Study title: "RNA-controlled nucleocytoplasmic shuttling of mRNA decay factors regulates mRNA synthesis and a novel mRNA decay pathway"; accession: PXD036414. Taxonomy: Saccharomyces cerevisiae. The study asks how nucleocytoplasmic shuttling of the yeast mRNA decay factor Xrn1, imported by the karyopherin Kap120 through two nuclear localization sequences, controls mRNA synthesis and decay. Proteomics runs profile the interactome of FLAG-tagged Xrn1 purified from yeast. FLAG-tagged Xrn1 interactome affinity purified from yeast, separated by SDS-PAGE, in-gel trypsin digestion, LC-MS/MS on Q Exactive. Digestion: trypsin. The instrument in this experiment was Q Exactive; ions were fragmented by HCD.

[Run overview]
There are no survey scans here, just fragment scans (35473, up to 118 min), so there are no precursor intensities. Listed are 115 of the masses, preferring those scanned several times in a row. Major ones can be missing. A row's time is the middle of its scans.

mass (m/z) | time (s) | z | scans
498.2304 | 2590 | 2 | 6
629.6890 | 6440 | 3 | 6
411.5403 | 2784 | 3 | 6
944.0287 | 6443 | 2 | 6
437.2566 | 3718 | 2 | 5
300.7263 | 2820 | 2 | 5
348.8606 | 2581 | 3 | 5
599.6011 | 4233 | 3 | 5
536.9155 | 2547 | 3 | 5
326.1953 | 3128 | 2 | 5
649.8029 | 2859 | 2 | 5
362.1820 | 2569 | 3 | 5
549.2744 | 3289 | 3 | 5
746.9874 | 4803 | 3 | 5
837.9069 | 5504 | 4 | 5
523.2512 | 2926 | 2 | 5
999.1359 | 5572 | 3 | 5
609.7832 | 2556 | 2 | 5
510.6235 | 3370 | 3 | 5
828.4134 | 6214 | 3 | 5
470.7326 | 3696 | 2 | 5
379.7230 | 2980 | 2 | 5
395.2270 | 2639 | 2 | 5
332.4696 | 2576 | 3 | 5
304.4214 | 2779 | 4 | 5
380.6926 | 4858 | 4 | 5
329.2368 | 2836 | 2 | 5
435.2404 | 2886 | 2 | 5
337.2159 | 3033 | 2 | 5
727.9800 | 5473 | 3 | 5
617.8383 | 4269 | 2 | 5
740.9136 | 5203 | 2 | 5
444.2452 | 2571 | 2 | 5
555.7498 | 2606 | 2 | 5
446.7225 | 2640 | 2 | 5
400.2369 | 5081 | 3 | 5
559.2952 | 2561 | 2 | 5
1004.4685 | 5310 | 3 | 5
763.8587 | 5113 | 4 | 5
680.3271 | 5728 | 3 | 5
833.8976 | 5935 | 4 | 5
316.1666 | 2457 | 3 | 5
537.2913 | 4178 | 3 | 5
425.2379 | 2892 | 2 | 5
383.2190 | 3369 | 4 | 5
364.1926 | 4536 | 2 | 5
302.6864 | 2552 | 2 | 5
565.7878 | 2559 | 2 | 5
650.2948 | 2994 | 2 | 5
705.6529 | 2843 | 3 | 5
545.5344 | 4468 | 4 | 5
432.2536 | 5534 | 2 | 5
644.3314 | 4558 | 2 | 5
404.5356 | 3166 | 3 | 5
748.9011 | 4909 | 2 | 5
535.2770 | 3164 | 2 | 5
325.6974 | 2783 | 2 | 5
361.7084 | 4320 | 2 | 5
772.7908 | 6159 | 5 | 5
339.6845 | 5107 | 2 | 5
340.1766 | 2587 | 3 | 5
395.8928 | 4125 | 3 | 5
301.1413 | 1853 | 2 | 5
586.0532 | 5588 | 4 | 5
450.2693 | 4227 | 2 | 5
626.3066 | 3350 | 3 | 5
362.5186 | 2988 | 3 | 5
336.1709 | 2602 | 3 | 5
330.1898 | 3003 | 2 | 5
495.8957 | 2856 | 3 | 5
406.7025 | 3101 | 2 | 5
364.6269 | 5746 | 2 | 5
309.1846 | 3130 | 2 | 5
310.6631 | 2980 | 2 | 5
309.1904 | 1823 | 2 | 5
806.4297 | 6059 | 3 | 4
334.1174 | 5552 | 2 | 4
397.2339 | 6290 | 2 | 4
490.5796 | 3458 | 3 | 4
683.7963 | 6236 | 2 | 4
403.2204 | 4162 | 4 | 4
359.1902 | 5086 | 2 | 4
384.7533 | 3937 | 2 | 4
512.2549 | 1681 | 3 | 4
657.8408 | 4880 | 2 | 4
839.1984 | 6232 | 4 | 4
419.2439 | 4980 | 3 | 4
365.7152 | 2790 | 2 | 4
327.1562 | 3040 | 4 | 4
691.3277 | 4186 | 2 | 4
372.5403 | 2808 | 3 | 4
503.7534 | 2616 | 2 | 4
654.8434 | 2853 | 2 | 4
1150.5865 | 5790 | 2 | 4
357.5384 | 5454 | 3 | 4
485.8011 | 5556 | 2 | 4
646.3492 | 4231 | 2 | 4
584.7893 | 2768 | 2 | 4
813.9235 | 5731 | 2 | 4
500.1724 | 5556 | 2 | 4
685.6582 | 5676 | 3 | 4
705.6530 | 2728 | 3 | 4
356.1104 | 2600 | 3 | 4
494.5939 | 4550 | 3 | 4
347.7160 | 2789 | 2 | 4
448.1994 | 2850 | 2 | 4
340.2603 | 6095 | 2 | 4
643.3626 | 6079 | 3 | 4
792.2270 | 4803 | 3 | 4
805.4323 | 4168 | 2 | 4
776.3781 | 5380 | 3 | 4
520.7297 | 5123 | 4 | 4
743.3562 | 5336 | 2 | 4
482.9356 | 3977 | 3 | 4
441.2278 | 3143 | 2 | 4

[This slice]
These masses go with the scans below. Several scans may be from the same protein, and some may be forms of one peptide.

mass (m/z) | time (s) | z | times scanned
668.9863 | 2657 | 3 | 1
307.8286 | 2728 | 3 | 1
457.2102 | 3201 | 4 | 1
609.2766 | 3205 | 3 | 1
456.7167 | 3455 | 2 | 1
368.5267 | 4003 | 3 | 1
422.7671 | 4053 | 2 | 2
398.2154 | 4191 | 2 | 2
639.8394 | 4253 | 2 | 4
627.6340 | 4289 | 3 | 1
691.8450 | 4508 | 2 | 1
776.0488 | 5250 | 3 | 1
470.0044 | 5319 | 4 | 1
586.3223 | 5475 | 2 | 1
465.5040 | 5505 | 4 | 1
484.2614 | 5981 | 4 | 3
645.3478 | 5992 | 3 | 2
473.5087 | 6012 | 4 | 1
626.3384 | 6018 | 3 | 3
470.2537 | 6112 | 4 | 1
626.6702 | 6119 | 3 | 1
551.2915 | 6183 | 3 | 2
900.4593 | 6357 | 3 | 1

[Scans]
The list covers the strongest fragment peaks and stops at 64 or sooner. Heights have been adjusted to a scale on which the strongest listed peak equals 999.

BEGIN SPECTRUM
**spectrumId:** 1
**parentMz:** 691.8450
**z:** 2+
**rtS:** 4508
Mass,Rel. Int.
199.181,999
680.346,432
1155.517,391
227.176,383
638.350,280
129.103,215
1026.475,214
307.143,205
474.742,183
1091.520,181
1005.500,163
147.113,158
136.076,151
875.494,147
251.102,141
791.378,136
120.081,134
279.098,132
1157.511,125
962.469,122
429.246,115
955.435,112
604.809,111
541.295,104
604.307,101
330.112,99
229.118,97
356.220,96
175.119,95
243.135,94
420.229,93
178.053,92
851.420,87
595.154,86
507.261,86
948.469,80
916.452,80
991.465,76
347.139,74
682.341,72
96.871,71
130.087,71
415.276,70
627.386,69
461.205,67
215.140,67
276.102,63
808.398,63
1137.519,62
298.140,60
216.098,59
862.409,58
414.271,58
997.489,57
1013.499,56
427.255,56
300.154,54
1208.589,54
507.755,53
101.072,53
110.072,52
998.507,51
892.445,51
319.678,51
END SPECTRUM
Rank 1: LIEAM[+15.9949]QPYLC[+57.0215]K as its M+1 isotope
Est. probability: 99%
Could also be: -
Fragment annotation: 147.113 y1 | 307.143 y2 | 420.229 y3 | 680.346 y5 | 808.398 y6 | 955.435 y7 | 1026.475 y8 | 1155.517 y9 | 227.176 b2 | 356.220 b3 | 427.255 b4 | 962.469 b8 | 129.103 y1-H2O | 130.087 y1-NH3 | 791.378 y6-NH3 | 1091.520 y9-CH4SO | 638.350 b6-CH4SO | 199.181 a2 | 682.341 prec-H2O 2+ | 215.140 int IE-CO | 243.135 int IE | 276.102 int M[+15.9949]Q | 347.139 int AM[+15.9949]Q | 461.205 int IEAM[+15.9949] | 101.072 Q immonium | 136.076 Y immonium

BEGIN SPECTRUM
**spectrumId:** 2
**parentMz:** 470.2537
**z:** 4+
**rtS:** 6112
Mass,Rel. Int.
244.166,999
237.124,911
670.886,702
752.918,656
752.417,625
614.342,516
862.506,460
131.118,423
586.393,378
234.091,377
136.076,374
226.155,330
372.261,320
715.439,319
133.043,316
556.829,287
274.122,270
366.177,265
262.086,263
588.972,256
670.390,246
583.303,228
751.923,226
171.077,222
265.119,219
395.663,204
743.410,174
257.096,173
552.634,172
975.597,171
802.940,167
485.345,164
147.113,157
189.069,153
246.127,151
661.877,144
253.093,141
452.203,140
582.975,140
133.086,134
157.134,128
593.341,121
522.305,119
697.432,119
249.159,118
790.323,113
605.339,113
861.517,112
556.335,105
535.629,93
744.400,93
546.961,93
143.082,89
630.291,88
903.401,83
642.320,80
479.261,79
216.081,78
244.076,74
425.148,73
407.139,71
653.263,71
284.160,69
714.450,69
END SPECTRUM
Rank 1: IC[+57.0215]TYIDHLFQ[+0.9840]TIKPK
Est. probability: 98%
Could also be: -
Fragment annotation: 147.113 y1 | 244.166 y2 | 372.261 y3 | 485.345 y4 | 586.393 y5 | 715.439 y6 | 862.506 y7 | 975.597 y8 | 556.829 y9 2+ | 614.342 y10 2+ | 670.886 y11 2+ | 752.417 y12 2+ | 802.940 y13 2+ | 535.629 y13 3+ | 588.972 y14 3+ | 274.122 b2 | 903.401 b7 | 452.203 b7 2+ | 226.155 y2-H2O | 697.432 y6-H2O | 605.339 y10-H2O 2+ | 661.877 y11-H2O 2+ | 743.410 y12-H2O 2+ | 246.127 a2 | 234.091 int C[+57.0215]T-CO | 237.124 int TY-CO | 244.076 int C[+57.0215]T-H2O | 253.093 int DH | 262.086 int C[+57.0215]T | 265.119 int TY | 366.177 int IDH | 407.139 int C[+57.0215]TY-H2O | 425.148 int C[+57.0215]TY | 479.261 int IDHL | 133.043 C(cam) immonium | 136.076 Y immonium | 752.918 y12 2+ 13C

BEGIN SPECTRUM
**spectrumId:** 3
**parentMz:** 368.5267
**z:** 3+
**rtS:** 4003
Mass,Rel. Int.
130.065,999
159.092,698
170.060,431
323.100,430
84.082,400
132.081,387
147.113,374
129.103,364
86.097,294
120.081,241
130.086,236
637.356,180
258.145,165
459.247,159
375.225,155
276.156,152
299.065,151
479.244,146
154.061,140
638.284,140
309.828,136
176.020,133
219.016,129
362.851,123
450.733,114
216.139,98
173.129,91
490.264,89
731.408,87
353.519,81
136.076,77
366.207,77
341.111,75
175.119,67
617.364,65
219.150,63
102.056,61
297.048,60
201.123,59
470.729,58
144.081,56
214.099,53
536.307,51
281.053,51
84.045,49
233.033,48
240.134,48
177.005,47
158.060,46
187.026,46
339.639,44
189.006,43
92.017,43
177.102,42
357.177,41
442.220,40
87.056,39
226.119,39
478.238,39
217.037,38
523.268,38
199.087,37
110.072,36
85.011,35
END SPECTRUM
Rank 1: WWNNKVEK
Est. probability: 99%
Could also be: -
Fragment annotation: 147.113 y1 | 276.156 y2 | 375.225 y3 | 617.364 y5 | 731.408 y6 | 366.207 y6 2+ | 459.247 y7 2+ | 129.103 y1-H2O | 130.086 y1-NH3 | 258.145 y2-H2O | 450.733 y7-NH3 2+ | 362.851 prec-NH3 3+ | 84.045 E-H2O immonium | 84.082 K-NH3 immonium | 87.056 N immonium | 102.056 E immonium | 159.092 W immonium

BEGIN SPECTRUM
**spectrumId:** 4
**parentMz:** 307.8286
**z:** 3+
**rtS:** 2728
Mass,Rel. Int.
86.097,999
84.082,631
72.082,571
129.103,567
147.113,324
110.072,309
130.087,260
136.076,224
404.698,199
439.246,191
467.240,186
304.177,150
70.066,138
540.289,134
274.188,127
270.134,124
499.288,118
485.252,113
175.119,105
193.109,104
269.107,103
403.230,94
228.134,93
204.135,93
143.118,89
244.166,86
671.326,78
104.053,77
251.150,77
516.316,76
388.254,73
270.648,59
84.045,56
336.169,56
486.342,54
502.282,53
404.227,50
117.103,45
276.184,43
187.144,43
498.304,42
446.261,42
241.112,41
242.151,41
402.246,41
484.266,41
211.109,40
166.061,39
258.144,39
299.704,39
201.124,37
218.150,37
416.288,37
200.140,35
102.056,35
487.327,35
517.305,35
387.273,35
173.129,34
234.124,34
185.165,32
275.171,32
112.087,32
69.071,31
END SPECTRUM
Rank 1: LHMHEVR
Est. probability: 99%
Could also be: -
Fragment annotation: 175.119 y1 | 274.188 y2 | 403.230 y3 | 540.289 y4 | 270.648 y4 2+ | 671.326 y5 | 336.169 y5 2+ | 404.698 y6 2+ | 270.134 y6 3+ | 251.150 b2 | 72.082 V immonium | 84.045 E-H2O immonium | 86.097 L/I immonium | 102.056 E immonium | 104.053 M immonium | 110.072 H immonium | 112.087 R-NH3 immonium

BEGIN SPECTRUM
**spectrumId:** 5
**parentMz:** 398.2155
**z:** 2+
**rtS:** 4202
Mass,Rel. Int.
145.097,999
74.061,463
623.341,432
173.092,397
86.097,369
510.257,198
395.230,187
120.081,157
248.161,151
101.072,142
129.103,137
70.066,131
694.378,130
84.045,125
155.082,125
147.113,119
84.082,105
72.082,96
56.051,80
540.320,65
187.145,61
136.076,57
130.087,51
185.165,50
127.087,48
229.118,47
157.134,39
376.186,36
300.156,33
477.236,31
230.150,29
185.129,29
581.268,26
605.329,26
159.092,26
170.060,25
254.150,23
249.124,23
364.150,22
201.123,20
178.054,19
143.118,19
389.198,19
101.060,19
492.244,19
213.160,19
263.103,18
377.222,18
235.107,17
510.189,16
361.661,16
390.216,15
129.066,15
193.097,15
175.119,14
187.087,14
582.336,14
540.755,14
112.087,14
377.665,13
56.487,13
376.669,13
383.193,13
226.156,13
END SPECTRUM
Rank 1: TALDFTK
Est. probability: 99%
Could also be: -
Fragment annotation: 147.113 y1 | 248.161 y2 | 395.230 y3 | 510.257 y4 | 623.341 y5 | 694.378 y6 | 173.092 b2 | 129.103 y1-H2O | 130.087 y1-NH3 | 230.150 y2-H2O | 377.222 y3-H2O | 492.244 y4-H2O | 605.329 y5-H2O | 155.082 b2-H2O | 383.193 b4-H2O | 74.061 a1 | 145.097 a2 | 157.134 int AL-CO | 185.129 int AL | 201.123 int LD-CO | 229.118 int LD | 235.107 int DF-CO | 249.124 int FT | 263.103 int DF | 300.156 int ALD | 364.150 int DFT | 376.186 int LDF | 477.236 int LDFT | 84.082 K-NH3 immonium | 86.097 L/I immonium | 120.081 F immonium

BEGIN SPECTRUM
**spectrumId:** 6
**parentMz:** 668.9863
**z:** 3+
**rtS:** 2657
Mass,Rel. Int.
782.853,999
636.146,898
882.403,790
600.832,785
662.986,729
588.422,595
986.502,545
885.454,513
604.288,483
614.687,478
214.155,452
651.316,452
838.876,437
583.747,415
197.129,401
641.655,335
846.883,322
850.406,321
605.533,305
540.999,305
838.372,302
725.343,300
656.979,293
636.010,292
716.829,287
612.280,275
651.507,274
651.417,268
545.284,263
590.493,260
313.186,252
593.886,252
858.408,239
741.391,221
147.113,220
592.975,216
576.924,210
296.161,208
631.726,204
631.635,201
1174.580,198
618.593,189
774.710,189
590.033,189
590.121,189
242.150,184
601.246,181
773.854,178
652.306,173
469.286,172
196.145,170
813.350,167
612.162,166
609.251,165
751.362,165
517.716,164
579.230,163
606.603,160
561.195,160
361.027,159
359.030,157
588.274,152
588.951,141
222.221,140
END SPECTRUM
Rank 1: QLAQDQM[+15.9949]STTGSNSAGHKK
Est. probability: 99%
Could also be: -
Fragment annotation: 147.113 y1 | 469.286 y4 | 885.454 y9 | 986.502 y10 | 1174.580 y12 | 725.343 y14 2+ | 782.853 y15 2+ | 846.883 y16 2+ | 882.403 y17 2+ | 242.150 b2 | 313.186 b3 | 652.306 y13-H2O 2+ | 716.829 y14-NH3 2+ | 773.854 y15-H2O 2+ | 838.372 y16-NH3 2+ | 850.406 y17-CH4SO 2+ | 296.161 b3-NH3 | 813.350 b7-H2O | 214.155 a2 | 662.986 prec-H2O 3+ | 838.876 y16-NH3 2+ 13C

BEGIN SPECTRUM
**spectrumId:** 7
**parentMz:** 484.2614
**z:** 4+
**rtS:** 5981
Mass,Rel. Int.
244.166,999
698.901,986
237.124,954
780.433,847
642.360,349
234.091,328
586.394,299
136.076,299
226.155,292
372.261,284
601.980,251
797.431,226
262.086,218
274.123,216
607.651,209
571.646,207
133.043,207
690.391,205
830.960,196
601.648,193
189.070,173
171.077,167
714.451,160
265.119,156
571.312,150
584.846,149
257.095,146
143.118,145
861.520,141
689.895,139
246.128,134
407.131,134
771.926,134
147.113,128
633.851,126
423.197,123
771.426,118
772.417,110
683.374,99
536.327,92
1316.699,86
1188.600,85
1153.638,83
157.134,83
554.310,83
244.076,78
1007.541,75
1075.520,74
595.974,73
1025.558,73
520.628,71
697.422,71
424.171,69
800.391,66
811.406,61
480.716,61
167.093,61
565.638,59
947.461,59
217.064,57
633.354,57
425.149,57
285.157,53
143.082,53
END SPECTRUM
Compared with scan 2, this peptide measures about 56.03 Da heavier. Recurring here: scan 2's b2, y1, y2, y3 and y5. Shifted by that mass, divided by the ion's charge: scan 2's y9 2+ to 584.846, y10 2+ to 642.360, y11 2+ to 698.901, y12 2+ to 780.433, y13 2+ to 830.960.
Rank 1: IC[+57.0215]TYIDH[+57.0215]LFQTIKPK
Est. probability: 85%
Could also be: -
Fragment annotation: 147.113 y1 | 244.166 y2 | 372.261 y3 | 586.394 y5 | 714.451 y6 | 861.520 y7 | 584.846 y9 2+ | 642.360 y10 2+ | 698.901 y11 2+ | 780.433 y12 2+ | 520.628 y12 3+ | 830.960 y13 2+ | 554.310 y13 3+ | 607.651 y14 3+ | 274.123 b2 | 480.716 b7 2+ | 226.155 y2-H2O | 697.422 y6-NH3 | 633.354 y10-H2O 2+ | 633.851 y10-NH3 2+ | 689.895 y11-H2O 2+ | 690.391 y11-NH3 2+ | 771.426 y12-H2O 2+ | 771.926 y12-NH3 2+ | 246.128 a2 | 234.091 int C[+57.0215]T-CO | 237.124 int TY-CO | 244.076 int C[+57.0215]T-H2O | 262.086 int C[+57.0215]T | 265.119 int TY | 423.197 int IDH[+57.0215] | 425.149 int C[+57.0215]TY | 133.043 C(cam) immonium | 136.076 Y immonium

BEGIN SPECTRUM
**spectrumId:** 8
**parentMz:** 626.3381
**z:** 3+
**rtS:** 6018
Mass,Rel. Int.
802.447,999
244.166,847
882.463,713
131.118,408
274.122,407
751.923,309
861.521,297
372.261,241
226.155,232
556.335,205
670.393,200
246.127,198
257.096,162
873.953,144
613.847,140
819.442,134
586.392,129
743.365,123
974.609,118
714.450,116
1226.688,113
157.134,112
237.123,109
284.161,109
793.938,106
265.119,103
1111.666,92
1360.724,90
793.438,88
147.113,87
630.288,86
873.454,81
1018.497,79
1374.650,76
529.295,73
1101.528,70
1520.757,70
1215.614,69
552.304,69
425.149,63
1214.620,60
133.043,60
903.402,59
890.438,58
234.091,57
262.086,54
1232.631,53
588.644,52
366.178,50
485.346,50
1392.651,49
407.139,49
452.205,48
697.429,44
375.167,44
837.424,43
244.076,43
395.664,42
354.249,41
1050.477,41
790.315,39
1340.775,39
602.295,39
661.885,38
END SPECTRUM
Relative to scan 7, the neutral mass is about 57.02 Da lighter. Shared peaks include that scan's b2, y1, y2, y3, y5, y6 and y7. Shifted by that mass, divided by the ion's charge: scan 7's b7 2+ to 452.205, y9 2+ to 556.335, y10 2+ to 613.847, y11 2+ to 670.393, y12 2+ to 751.923.
Rank 1: IC[+57.0215]TYIDHLFQTIKPK
Est. probability: 99%
Could also be: -
Fragment annotation: 147.113 y1 | 244.166 y2 | 372.261 y3 | 485.346 y4 | 586.392 y5 | 714.450 y6 | 861.521 y7 | 974.609 y8 | 1111.666 y9 | 556.335 y9 2+ | 1226.688 y10 | 613.847 y10 2+ | 670.393 y11 2+ | 751.923 y12 2+ | 802.447 y13 2+ | 882.463 y14 2+ | 588.644 y14 3+ | 274.122 b2 | 375.167 b3 | 903.402 b7 | 452.205 b7 2+ | 1392.651 b11 | 226.155 y2-H2O | 354.249 y3-H2O | 697.429 y6-NH3 | 661.885 y11-NH3 2+ | 793.438 y13-H2O 2+ | 793.938 y13-NH3 2+ | 873.454 y14-H2O 2+ | 873.953 y14-NH3 2+ | 1374.650 b11-H2O | 246.127 a2 | 234.091 int C[+57.0215]T-CO | 237.123 int TY-CO | 244.076 int C[+57.0215]T-H2O | 262.086 int C[+57.0215]T | 265.119 int TY | 366.178 int IDH | 407.139 int C[+57.0215]TY-H2O | 425.149 int C[+57.0215]TY | 133.043 C(cam) immonium

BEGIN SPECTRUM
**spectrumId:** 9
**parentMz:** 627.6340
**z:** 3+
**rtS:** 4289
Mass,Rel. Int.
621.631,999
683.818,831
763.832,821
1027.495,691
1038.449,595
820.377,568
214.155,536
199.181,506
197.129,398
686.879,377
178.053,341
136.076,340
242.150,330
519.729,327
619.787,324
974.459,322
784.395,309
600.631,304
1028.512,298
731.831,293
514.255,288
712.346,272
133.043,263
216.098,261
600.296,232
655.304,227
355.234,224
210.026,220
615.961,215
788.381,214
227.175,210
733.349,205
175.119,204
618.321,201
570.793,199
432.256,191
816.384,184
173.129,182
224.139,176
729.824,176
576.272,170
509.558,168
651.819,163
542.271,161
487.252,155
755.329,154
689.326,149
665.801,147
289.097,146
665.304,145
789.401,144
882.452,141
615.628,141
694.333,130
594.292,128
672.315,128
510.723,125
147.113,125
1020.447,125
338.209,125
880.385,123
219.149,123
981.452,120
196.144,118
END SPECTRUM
Rank 1: QLLC[+57.0215]GASIGTM[+15.9949]DADKER
Est. probability: 99%
Could also be: -
Fragment annotation: 175.119 y1 | 432.256 y3 | 618.321 y5 | 733.349 y6 | 880.385 y7 | 1038.449 y9 | 519.729 y9 2+ | 576.272 y10 2+ | 619.787 y11 2+ | 655.304 y12 2+ | 683.818 y13 2+ | 763.832 y14 2+ | 509.558 y14 3+ | 820.377 y15 2+ | 242.150 b2 | 355.234 b3 | 816.384 y7-CH4SO | 974.459 y9-CH4SO | 1020.447 y9-H2O | 510.723 y9-H2O 2+ | 651.819 y13-CH4SO 2+ | 731.831 y14-CH4SO 2+ | 788.381 y15-CH4SO 2+ | 224.139 b2-H2O | 338.209 b3-NH3 | 712.346 b7-H2O | 882.452 b9-H2O | 214.155 a2 | 621.631 prec-H2O 3+ | 199.181 int LL-CO | 216.098 int GAS | 227.175 int LL | 289.097 int C[+57.0215]GA | 133.043 C(cam) immonium

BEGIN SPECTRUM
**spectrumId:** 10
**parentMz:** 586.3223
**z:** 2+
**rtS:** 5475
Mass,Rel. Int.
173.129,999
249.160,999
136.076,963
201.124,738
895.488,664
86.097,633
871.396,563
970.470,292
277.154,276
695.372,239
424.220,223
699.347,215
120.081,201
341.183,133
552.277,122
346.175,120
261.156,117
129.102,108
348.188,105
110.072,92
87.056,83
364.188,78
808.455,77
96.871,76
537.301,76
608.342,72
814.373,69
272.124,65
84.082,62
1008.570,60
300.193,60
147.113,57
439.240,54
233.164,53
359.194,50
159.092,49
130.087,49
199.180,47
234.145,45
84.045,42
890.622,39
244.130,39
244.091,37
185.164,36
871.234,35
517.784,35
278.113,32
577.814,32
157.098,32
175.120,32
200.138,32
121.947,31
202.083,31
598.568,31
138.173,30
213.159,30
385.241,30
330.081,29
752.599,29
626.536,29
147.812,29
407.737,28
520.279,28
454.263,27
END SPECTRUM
Rank 1: YLSLSAIYNK
Est. probability: 99%
Could also be: -
Fragment annotation: 147.113 y1 | 261.156 y2 | 424.220 y3 | 537.301 y4 | 608.342 y5 | 695.372 y6 | 348.188 y6 2+ | 808.455 y7 | 895.488 y8 | 1008.570 y9 | 277.154 b2 | 364.188 b3 | 129.102 y1-H2O | 130.087 y1-NH3 | 244.130 y2-NH3 | 520.279 y4-NH3 | 439.240 y8-H2O 2+ | 346.175 b3-H2O | 249.160 a2 | 577.814 prec-NH3 2+ | 173.129 int LS-CO | 201.124 int LS | 278.113 int YN | 359.194 int SLSA | 385.241 int LSAI | 84.082 K-NH3 immonium | 86.097 L/I immonium | 87.056 N immonium | 136.076 Y immonium

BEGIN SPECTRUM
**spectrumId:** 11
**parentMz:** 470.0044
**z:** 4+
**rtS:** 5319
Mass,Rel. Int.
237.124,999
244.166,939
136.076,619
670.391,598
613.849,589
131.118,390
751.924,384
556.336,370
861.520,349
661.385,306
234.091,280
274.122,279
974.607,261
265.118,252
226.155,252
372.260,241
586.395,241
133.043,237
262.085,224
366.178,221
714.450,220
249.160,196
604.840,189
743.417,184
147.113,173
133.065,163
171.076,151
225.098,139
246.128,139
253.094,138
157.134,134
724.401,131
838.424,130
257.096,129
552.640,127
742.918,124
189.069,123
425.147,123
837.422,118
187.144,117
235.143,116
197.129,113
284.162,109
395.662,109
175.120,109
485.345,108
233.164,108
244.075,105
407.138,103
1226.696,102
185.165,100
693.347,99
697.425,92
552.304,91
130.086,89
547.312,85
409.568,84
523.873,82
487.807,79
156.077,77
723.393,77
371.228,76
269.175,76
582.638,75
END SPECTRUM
The same neutral mass as scan 8, at another charge, but 12 min earlier. Recurring here: that scan's y6, y7, y8, y9 2+, y10, y10 2+, y11 2+ and y12 2+.
Rank 1: IC[+57.0215]TYIDHLFQTIKPK
Est. probability: 99%
Could also be: -
Fragment annotation: 147.113 y1 | 244.166 y2 | 372.260 y3 | 485.345 y4 | 586.395 y5 | 714.450 y6 | 861.520 y7 | 974.607 y8 | 487.807 y8 2+ | 556.336 y9 2+ | 371.228 y9 3+ | 1226.696 y10 | 613.849 y10 2+ | 409.568 y10 3+ | 670.391 y11 2+ | 751.924 y12 2+ | 274.122 b2 | 130.086 y1-NH3 | 226.155 y2-H2O | 697.425 y6-NH3 | 604.840 y10-H2O 2+ | 661.385 y11-H2O 2+ | 742.918 y12-H2O 2+ | 743.417 y12-NH3 2+ | 246.128 a2 | 225.098 int DH-CO | 234.091 int C[+57.0215]T-CO | 237.124 int TY-CO | 244.075 int C[+57.0215]T-H2O | 253.094 int DH | 262.085 int C[+57.0215]T | 265.118 int TY | 366.178 int IDH | 407.138 int C[+57.0215]TY-H2O | 425.147 int C[+57.0215]TY | 133.043 C(cam) immonium | 136.076 Y immonium

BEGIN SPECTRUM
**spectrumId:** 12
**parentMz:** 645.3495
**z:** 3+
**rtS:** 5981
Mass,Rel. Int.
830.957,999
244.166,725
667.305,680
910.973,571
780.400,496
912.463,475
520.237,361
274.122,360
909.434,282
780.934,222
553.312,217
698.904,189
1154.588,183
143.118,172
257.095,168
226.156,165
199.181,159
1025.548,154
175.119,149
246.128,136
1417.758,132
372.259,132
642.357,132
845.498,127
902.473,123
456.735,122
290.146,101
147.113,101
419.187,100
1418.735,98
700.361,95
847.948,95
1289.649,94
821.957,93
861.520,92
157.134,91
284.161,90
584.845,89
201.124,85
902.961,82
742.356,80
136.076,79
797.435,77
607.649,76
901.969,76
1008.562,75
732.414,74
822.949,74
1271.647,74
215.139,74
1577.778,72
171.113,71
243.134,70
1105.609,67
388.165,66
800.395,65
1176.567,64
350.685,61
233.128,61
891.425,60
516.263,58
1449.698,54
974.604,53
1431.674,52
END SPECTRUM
The same neutral mass as scan 7, in a different charge state and at about the same time. Shared peaks include that scan's y2, y3, y7, y9 2+, y10 2+, y11 2+, y13 2+ and y14 3+.
Rank 1: IC[+57.0215]TYIDH[+57.0215]LFQTIKPK
Est. probability: 85%
Could also be: -
Fragment annotation: 147.113 y1 | 244.166 y2 | 372.259 y3 | 861.520 y7 | 974.604 y8 | 584.845 y9 2+ | 642.357 y10 2+ | 698.904 y11 2+ | 830.957 y13 2+ | 910.973 y14 2+ | 607.649 y14 3+ | 274.122 b2 | 226.156 y2-H2O | 821.957 y13-H2O 2+ | 901.969 y14-H2O 2+ | 1431.674 b11-H2O | 246.128 a2 | 136.076 Y immonium | 902.473 y14-H2O 2+ 13C

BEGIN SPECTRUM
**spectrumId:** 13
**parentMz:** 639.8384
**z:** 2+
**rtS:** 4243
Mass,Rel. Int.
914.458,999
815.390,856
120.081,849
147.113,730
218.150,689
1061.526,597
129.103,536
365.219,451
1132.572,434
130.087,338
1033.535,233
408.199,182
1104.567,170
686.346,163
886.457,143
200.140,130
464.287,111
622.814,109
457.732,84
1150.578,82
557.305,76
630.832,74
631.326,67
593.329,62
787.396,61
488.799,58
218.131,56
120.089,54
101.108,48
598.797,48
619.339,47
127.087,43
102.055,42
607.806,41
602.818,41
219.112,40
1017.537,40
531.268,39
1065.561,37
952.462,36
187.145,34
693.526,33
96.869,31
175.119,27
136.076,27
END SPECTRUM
Rank 1: [+57.0215]-RLTEEEVFAK
Est. probability: 50%
Could also be: RLTE[+57.0215]EEVFAK 5%
Fragment annotation (best match): 147.113 y1 | 218.150 y2 | 365.219 y3 | 464.287 y4 | 593.329 y5 | 952.462 y8 | 557.305 b4 | 686.346 b5 | 815.390 b6 | 408.199 b6 2+ | 914.458 b7 | 457.732 b7 2+ | 1061.526 b8 | 531.268 b8 2+ | 1132.572 b9 | 129.103 y1-H2O | 130.087 y1-NH3 | 200.140 y2-H2O | 787.396 a6 | 1033.535 a8 | 1104.567 a9 | 630.832 prec-H2O 2+ | 631.326 prec-NH3 2+ | 219.112 int FA | 101.108 K immonium | 102.055 E immonium | 120.081 F immonium

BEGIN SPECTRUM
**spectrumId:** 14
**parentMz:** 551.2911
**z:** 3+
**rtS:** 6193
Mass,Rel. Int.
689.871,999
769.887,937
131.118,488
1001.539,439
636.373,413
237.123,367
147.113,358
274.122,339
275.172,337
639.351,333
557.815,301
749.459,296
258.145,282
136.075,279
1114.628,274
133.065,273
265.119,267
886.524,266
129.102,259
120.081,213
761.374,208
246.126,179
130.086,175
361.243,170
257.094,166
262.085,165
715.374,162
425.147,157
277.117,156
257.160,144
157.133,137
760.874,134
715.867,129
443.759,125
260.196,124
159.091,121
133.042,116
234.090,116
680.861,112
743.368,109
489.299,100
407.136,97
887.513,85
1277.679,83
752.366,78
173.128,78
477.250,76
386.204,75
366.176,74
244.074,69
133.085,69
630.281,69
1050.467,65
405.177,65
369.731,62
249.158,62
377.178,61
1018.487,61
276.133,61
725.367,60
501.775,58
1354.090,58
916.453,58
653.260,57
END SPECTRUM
Compared with scan 11, this peptide measures about 225.14 Da lighter. The peaks in common include scan 11's b2 and y1. Moved by the same mass, divided by the ion's charge: scan 11's y7 to 636.373 (y5 here), y8 to 749.459 (y6 here), y9 2+ to 443.759 (y7 2+ here), y10 to 1001.539 (y8 here), y11 2+ to 557.815 (y9 2+ here).
Rank 1: IC[+57.0215]TYIDHLFQTIK
Est. probability: 99%
Could also be: -
Fragment annotation: 147.113 y1 | 260.196 y2 | 361.243 y3 | 489.299 y4 | 636.373 y5 | 749.459 y6 | 886.524 y7 | 443.759 y7 2+ | 1001.539 y8 | 1114.628 y9 | 557.815 y9 2+ | 1277.679 y10 | 639.351 y10 2+ | 689.871 y11 2+ | 769.887 y12 2+ | 274.122 b2 | 129.102 y1-H2O | 130.086 y1-NH3 | 680.861 y11-H2O 2+ | 760.874 y12-H2O 2+ | 761.374 y12-NH3 2+ | 246.126 a2 | 234.090 int C[+57.0215]T-CO | 237.123 int TY-CO | 244.074 int C[+57.0215]T-H2O | 262.085 int C[+57.0215]T | 265.119 int TY | 276.133 int FQ | 366.176 int IDH | 407.136 int C[+57.0215]TY-H2O | 425.147 int C[+57.0215]TY | 120.081 F immonium | 133.042 C(cam) immonium | 136.075 Y immonium

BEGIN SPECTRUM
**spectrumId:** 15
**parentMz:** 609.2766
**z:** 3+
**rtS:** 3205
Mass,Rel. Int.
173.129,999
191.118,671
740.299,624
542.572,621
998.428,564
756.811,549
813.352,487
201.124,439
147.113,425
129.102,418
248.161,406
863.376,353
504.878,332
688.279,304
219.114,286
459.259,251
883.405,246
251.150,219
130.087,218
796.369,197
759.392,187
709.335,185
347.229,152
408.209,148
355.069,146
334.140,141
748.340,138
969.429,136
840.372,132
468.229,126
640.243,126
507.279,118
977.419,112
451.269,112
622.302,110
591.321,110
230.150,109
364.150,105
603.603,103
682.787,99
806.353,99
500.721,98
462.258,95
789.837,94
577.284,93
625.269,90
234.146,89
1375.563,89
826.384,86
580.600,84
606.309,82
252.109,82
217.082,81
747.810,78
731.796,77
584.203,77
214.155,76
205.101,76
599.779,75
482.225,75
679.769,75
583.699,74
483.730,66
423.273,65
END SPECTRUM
Rank 1: SILHNC[+57.0215]THGNDDDVTK
Est. probability: 99%
Could also be: -
Fragment annotation: 147.113 y1 | 248.161 y2 | 347.229 y3 | 462.258 y4 | 577.284 y5 | 806.353 y7 | 863.376 y8 | 500.721 y9 2+ | 1375.563 y12 | 688.279 y12 2+ | 756.811 y13 2+ | 504.878 y13 3+ | 813.352 y14 2+ | 542.572 y14 3+ | 201.124 b2 | 451.269 b4 | 826.384 b7 | 482.225 b8 2+ | 625.269 b11 2+ | 682.787 b12 2+ | 740.299 b13 2+ | 789.837 b14 2+ | 129.102 y1-H2O | 130.087 y1-NH3 | 230.150 y2-H2O | 679.769 y12-NH3 2+ | 747.810 y13-H2O 2+ | 173.129 a2 | 423.273 a4 | 603.603 prec-NH3 3+ | 251.150 int LH | 252.109 int HN

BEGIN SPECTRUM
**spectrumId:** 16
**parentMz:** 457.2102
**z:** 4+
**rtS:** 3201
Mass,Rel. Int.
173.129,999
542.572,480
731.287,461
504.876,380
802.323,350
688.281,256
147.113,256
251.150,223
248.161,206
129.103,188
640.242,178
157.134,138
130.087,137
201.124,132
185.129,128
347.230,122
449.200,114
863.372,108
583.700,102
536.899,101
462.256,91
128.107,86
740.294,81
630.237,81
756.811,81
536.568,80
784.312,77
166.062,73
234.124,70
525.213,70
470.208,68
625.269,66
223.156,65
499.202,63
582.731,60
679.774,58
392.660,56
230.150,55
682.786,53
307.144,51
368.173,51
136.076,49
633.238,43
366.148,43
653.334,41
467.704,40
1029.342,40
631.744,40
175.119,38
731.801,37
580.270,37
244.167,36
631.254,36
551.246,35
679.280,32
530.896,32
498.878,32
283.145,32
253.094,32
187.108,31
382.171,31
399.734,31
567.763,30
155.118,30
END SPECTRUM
The same neutral mass as scan 15, at another charge and at about the same time. Recurring here: that scan's y2, y3, y4, y8, y12 2+, y13 2+, y13 3+ and y14 3+.
Rank 1: SILHNC[+57.0215]THGNDDDVTK
Est. probability: 99%
Could also be: -
Fragment annotation: 147.113 y1 | 248.161 y2 | 347.230 y3 | 462.256 y4 | 863.372 y8 | 551.246 y10 2+ | 631.254 y11 2+ | 688.281 y12 2+ | 756.811 y13 2+ | 504.876 y13 3+ | 542.572 y14 3+ | 580.270 y15 3+ | 201.124 b2 | 567.763 b10 2+ | 625.269 b11 2+ | 682.786 b12 2+ | 740.294 b13 2+ | 129.103 y1-H2O | 130.087 y1-NH3 | 230.150 y2-H2O | 679.280 y12-H2O 2+ | 679.774 y12-NH3 2+ | 173.129 a2 | 223.156 int LH-CO | 251.150 int LH

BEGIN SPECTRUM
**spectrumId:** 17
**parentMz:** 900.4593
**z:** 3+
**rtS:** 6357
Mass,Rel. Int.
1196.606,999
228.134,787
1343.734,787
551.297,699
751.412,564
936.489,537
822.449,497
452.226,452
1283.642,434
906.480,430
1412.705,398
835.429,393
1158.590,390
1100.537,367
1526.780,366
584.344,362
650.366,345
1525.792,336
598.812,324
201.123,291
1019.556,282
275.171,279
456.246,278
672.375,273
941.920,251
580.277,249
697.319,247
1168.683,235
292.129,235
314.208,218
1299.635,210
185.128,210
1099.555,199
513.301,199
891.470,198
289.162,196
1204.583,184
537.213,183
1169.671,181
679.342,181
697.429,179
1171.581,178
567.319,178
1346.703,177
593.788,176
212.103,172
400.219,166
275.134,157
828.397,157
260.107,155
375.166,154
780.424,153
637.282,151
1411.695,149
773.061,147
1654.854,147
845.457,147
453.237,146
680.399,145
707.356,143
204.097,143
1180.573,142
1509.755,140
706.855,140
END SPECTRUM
Rank 1: ALTNLAILEFSNESPYNATVVYNR
Est. probability: 99%
Could also be: -
Fragment annotation: 289.162 y2 | 452.226 y3 | 551.297 y4 | 650.366 y5 | 751.412 y6 | 822.449 y7 | 936.489 y8 | 1099.555 y9 | 1196.606 y10 | 598.812 y10 2+ | 1283.642 y11 | 1412.705 y12 | 706.855 y12 2+ | 185.128 b2 | 400.219 b4 | 513.301 b5 | 584.344 b6 | 697.429 b7 | 567.319 b6-NH3 | 680.399 b7-NH3 | 201.123 int TV | 228.134 int NL | 375.166 int PYN | 707.356 y12 2+ 13C

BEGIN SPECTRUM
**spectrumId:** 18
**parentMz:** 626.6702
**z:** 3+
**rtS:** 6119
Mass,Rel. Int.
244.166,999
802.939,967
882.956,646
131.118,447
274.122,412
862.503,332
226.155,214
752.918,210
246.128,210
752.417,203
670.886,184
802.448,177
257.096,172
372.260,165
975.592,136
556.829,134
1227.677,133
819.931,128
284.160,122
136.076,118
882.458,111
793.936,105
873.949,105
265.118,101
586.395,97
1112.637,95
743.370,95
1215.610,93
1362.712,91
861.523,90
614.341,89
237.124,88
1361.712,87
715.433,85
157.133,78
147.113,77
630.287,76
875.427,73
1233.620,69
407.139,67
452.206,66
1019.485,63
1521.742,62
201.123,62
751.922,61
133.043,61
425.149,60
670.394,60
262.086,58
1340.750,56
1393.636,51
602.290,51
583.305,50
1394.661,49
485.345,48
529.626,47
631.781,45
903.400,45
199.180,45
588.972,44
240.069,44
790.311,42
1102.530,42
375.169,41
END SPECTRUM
Same neutral mass as scan 2, in a different charge state and at about the same time. Recurring here: that scan's y7, y8, y9 2+, y10 2+, y11 2+, y12 2+, y13 2+ and y14 3+.
Rank 1: IC[+57.0215]TYIDHLFQ[+0.9840]TIKPK
Est. probability: 99%
Could also be: -
Fragment annotation: 147.113 y1 | 244.166 y2 | 372.260 y3 | 485.345 y4 | 586.395 y5 | 715.433 y6 | 862.503 y7 | 975.592 y8 | 1112.637 y9 | 556.829 y9 2+ | 1227.677 y10 | 614.341 y10 2+ | 1340.750 y11 | 670.886 y11 2+ | 752.417 y12 2+ | 802.939 y13 2+ | 882.956 y14 2+ | 588.972 y14 3+ | 274.122 b2 | 375.169 b3 | 903.400 b7 | 452.206 b7 2+ | 1393.636 b11 | 226.155 y2-H2O | 793.936 y13-H2O 2+ | 873.949 y14-H2O 2+ | 246.128 a2 | 237.124 int TY-CO | 262.086 int C[+57.0215]T | 265.118 int TY | 407.139 int C[+57.0215]TY-H2O | 425.149 int C[+57.0215]TY | 133.043 C(cam) immonium | 136.076 Y immonium | 752.918 y12 2+ 13C

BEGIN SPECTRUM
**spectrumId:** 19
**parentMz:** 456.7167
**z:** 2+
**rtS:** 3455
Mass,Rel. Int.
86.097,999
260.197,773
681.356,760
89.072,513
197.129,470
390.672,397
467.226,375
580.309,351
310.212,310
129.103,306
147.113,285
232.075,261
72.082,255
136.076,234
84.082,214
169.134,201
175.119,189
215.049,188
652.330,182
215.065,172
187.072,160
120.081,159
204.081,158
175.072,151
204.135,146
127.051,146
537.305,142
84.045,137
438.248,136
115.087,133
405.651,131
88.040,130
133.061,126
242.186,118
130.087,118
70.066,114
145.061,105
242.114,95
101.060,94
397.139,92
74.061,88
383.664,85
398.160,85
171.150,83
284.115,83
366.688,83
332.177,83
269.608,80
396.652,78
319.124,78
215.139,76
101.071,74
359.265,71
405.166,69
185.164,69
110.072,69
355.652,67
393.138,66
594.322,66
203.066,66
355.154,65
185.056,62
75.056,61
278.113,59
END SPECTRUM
Rank 1: AC[+57.0215]TIYER
Est. probability: 95%
Could also be: -
Fragment annotation: 175.119 y1 | 467.226 y3 | 580.309 y4 | 681.356 y5 | 232.075 b2 | 332.177 y5-H2O 2+ | 204.081 a2 | 74.061 T immonium | 84.045 E-H2O immonium | 86.097 L/I immonium | 136.076 Y immonium

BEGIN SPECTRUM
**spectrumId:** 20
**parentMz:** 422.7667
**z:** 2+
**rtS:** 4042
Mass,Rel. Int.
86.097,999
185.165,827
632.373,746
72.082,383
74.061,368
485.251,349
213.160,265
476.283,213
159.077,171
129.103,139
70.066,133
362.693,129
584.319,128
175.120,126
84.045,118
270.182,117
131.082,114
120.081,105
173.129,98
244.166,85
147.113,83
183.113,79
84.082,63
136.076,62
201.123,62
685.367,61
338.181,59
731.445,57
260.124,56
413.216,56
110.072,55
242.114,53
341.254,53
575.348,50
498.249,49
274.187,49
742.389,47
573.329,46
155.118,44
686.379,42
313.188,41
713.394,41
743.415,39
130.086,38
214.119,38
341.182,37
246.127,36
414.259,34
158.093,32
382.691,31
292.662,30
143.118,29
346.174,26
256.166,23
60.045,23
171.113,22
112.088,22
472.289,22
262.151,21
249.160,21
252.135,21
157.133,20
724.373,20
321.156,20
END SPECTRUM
Rank 1: LVGVITSR
Est. probability: 98%
Could also be: -
Fragment annotation: 175.120 y1 | 262.151 y2 | 476.283 y4 | 575.348 y5 | 632.373 y6 | 731.445 y7 | 213.160 b2 | 270.182 b3 | 158.093 y1-NH3 | 346.174 y3-NH3 | 185.165 a2 | 256.166 int VGV | 60.045 S immonium | 72.082 V immonium | 74.061 T immonium | 86.097 L/I immonium | 112.088 R-NH3 immonium
Apparently also in the isolation window: TGTVFYR, charge 2, m/z 422.22; its peaks: 159.077 b2 | 260.124 b3 | 338.181 y2 | 485.251 y3 | 584.319 y4 | 685.367 y5 | 742.389 y6

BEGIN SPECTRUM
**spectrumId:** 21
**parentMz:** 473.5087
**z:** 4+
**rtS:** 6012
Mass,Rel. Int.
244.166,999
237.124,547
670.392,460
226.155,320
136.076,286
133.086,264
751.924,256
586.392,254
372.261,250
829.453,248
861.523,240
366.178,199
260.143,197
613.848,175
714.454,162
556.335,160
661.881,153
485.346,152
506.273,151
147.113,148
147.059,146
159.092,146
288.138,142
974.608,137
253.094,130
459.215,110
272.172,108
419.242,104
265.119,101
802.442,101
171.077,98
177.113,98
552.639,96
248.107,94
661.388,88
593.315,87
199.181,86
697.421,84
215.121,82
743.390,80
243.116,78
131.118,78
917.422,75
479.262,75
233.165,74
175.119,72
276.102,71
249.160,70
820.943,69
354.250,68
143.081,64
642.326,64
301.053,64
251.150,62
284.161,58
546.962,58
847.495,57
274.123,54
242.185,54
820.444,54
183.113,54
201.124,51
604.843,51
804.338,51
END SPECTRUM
Against scan 8, this peptide measures about 14.01 Da heavier. Shared peaks include scan 8's y6, y7, y8, y9 2+, y10 2+, y11 2+, y12 2+ and y13 2+. Moved by the same mass, divided by the ion's charge: that scan's b2 to 288.138, b7 to 917.422, b7 2+ to 459.215, y14 3+ to 593.315.
Rank 1: IC[+71.0371]TYIDHLFQTIKPK
Est. probability: 90%
Could also be: -
Fragment annotation: 147.113 y1 | 244.166 y2 | 372.261 y3 | 485.346 y4 | 586.392 y5 | 714.454 y6 | 861.523 y7 | 974.608 y8 | 556.335 y9 2+ | 613.848 y10 2+ | 670.392 y11 2+ | 751.924 y12 2+ | 802.442 y13 2+ | 593.315 y14 3+ | 288.138 b2 | 917.422 b7 | 459.215 b7 2+ | 226.155 y2-H2O | 354.250 y3-H2O | 697.421 y6-NH3 | 604.843 y10-H2O 2+ | 661.388 y11-H2O 2+ | 661.881 y11-NH3 2+ | 260.143 a2 | 237.124 int TY-CO | 242.185 int IK | 248.107 int C[+71.0371]T-CO | 251.150 int HL | 253.094 int DH | 265.119 int TY | 276.102 int C[+71.0371]T | 366.178 int IDH | 479.262 int IDHL | 136.076 Y immonium

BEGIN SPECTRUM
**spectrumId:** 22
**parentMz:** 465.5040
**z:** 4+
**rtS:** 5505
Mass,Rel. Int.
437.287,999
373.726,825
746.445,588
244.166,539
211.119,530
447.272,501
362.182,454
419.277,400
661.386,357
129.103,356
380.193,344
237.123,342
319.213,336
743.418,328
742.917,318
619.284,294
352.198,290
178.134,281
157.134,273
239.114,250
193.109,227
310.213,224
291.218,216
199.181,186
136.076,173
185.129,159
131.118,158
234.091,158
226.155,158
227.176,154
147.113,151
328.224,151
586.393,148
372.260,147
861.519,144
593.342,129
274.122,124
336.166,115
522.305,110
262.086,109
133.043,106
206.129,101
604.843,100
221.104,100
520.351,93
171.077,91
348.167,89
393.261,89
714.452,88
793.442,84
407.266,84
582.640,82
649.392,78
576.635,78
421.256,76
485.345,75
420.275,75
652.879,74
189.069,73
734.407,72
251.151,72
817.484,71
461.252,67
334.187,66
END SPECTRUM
Compared with scan 11, this peptide measures about 18.00 Da lighter. The peaks in common include scan 11's b2, y1, y2, y3, y4, y5, y6 and y7. Shifted by that mass, divided by the ion's charge: scan 11's y10 2+ to 604.843, y11 2+ to 661.386, y12 2+ to 742.917.
Rank 1: IC[+57.0215]TYID[-18.0106]HLFQTIKPK
Est. probability: 85%
Could also be: -
Fragment annotation: 147.113 y1 | 244.166 y2 | 372.260 y3 | 485.345 y4 | 586.393 y5 | 714.452 y6 | 861.519 y7 | 604.843 y10 2+ | 661.386 y11 2+ | 742.917 y12 2+ | 793.442 y13 2+ | 582.640 y14 3+ | 274.122 b2 | 129.103 y1-H2O | 226.155 y2-H2O | 734.407 y12-NH3 2+ | 133.043 C(cam) immonium | 136.076 Y immonium | 743.418 y12 2+ 13C

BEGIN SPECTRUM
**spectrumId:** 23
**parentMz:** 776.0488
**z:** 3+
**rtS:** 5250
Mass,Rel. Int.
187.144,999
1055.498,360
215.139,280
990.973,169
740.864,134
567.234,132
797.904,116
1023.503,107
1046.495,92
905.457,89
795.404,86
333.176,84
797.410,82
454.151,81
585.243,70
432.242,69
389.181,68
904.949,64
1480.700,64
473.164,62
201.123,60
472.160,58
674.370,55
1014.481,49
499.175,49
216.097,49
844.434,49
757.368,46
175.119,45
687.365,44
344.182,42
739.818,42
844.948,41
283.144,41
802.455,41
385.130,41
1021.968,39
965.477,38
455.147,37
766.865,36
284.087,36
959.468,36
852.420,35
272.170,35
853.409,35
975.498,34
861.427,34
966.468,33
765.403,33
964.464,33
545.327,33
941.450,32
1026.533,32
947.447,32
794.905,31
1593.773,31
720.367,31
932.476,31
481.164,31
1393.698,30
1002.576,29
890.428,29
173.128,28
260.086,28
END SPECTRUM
Rank 1: TIEGDSQLSDEM[+15.9949]SIKEIVGEK as its M+2 isotope
Est. probability: 99%
Could also be: -
Fragment annotation: 333.176 y3 | 432.242 y4 | 545.327 y5 | 674.370 y6 | 802.455 y7 | 1002.576 y9 | 1393.698 y12 | 1480.700 y13 | 740.864 y13 2+ | 1593.773 y14 | 797.410 y14 2+ | 861.427 y15 2+ | 904.949 y16 2+ | 990.973 y18 2+ | 1055.498 y19 2+ | 215.139 b2 | 344.182 b3 | 765.403 y14-CH4SO 2+ | 852.420 y15-H2O 2+ | 1046.495 y19-H2O 2+ | 585.243 b6-H2O | 187.144 a2 | 173.128 int LS-CO | 201.123 int LS | 216.097 int SQ | 260.086 int GDS | 905.457 y16 2+ 13C

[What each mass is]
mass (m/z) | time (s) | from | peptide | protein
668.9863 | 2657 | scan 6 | QLAQDQM[+15.9949]STTGSNSAGHKK | CLU1
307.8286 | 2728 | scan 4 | LHMHEVR | CLU1
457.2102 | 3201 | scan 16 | SILHNC[+57.0215]THGNDDDVTK | XRN1
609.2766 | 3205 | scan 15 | SILHNC[+57.0215]THGNDDDVTK | XRN1
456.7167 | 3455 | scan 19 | AC[+57.0215]TIYER | CLU1
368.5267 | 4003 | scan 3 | WWNNKVEK | CLU1
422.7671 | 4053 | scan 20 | LVGVITSR | IMD2
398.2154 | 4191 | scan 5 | TALDFTK | IMD2
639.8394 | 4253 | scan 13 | [+57.0215]-RLTEEEVFAK (uncertain) | XRN1, if the peptide is right
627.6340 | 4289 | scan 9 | QLLC[+57.0215]GASIGTM[+15.9949]DADKER | IMD2
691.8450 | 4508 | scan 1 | LIEAM[+15.9949]QPYLC[+57.0215]K as its M+1 isotope | a variant or close relative of XRN1
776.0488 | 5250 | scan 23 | TIEGDSQLSDEM[+15.9949]SIKEIVGEK as its M+2 isotope | CLU1
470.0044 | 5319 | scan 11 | IC[+57.0215]TYIDHLFQTIKPK | XRN1
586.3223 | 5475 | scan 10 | YLSLSAIYNK | CLU1
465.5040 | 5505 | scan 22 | IC[+57.0215]TYID[-18.0106]HLFQTIKPK | XRN1
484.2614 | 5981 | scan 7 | IC[+57.0215]TYIDH[+57.0215]LFQTIKPK | XRN1
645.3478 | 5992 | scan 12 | IC[+57.0215]TYIDH[+57.0215]LFQTIKPK | XRN1
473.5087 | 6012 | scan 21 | IC[+71.0371]TYIDHLFQTIKPK | XRN1
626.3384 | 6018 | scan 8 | IC[+57.0215]TYIDHLFQTIKPK | XRN1
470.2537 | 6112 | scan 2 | IC[+57.0215]TYIDHLFQ[+0.9840]TIKPK | XRN1
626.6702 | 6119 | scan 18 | IC[+57.0215]TYIDHLFQ[+0.9840]TIKPK | XRN1
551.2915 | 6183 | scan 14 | IC[+57.0215]TYIDHLFQTIK | XRN1
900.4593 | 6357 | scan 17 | ALTNLAILEFSNESPYNATVVYNR | CLU1

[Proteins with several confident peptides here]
- Scans 1, 2, 7, 8, 11, 12, 14, 15, 16, 18, 21 and 22: 4 peptides of 5'-3' exoribonuclease 1 (XRN1, P22147) or of its close relatives. Scan 13 may belong here too.
- Scans 3, 4, 6, 10, 17, 19 and 23: 7 peptides of Clustered mitochondria protein 1 (CLU1, Q03690). These scans cover residues 76-96, 466-472, 625-632, 1023-1032, 1046-1052, 1064-1087 and 1211-1229 of its 1277 residues.
- Scans 5, 9 and 20: 3 peptides of Inosine-5'-monophosphate dehydrogenase 2 (IMD2, P38697). These scans cover residues 9-15, 161-168 and 247-263 of its 523 residues.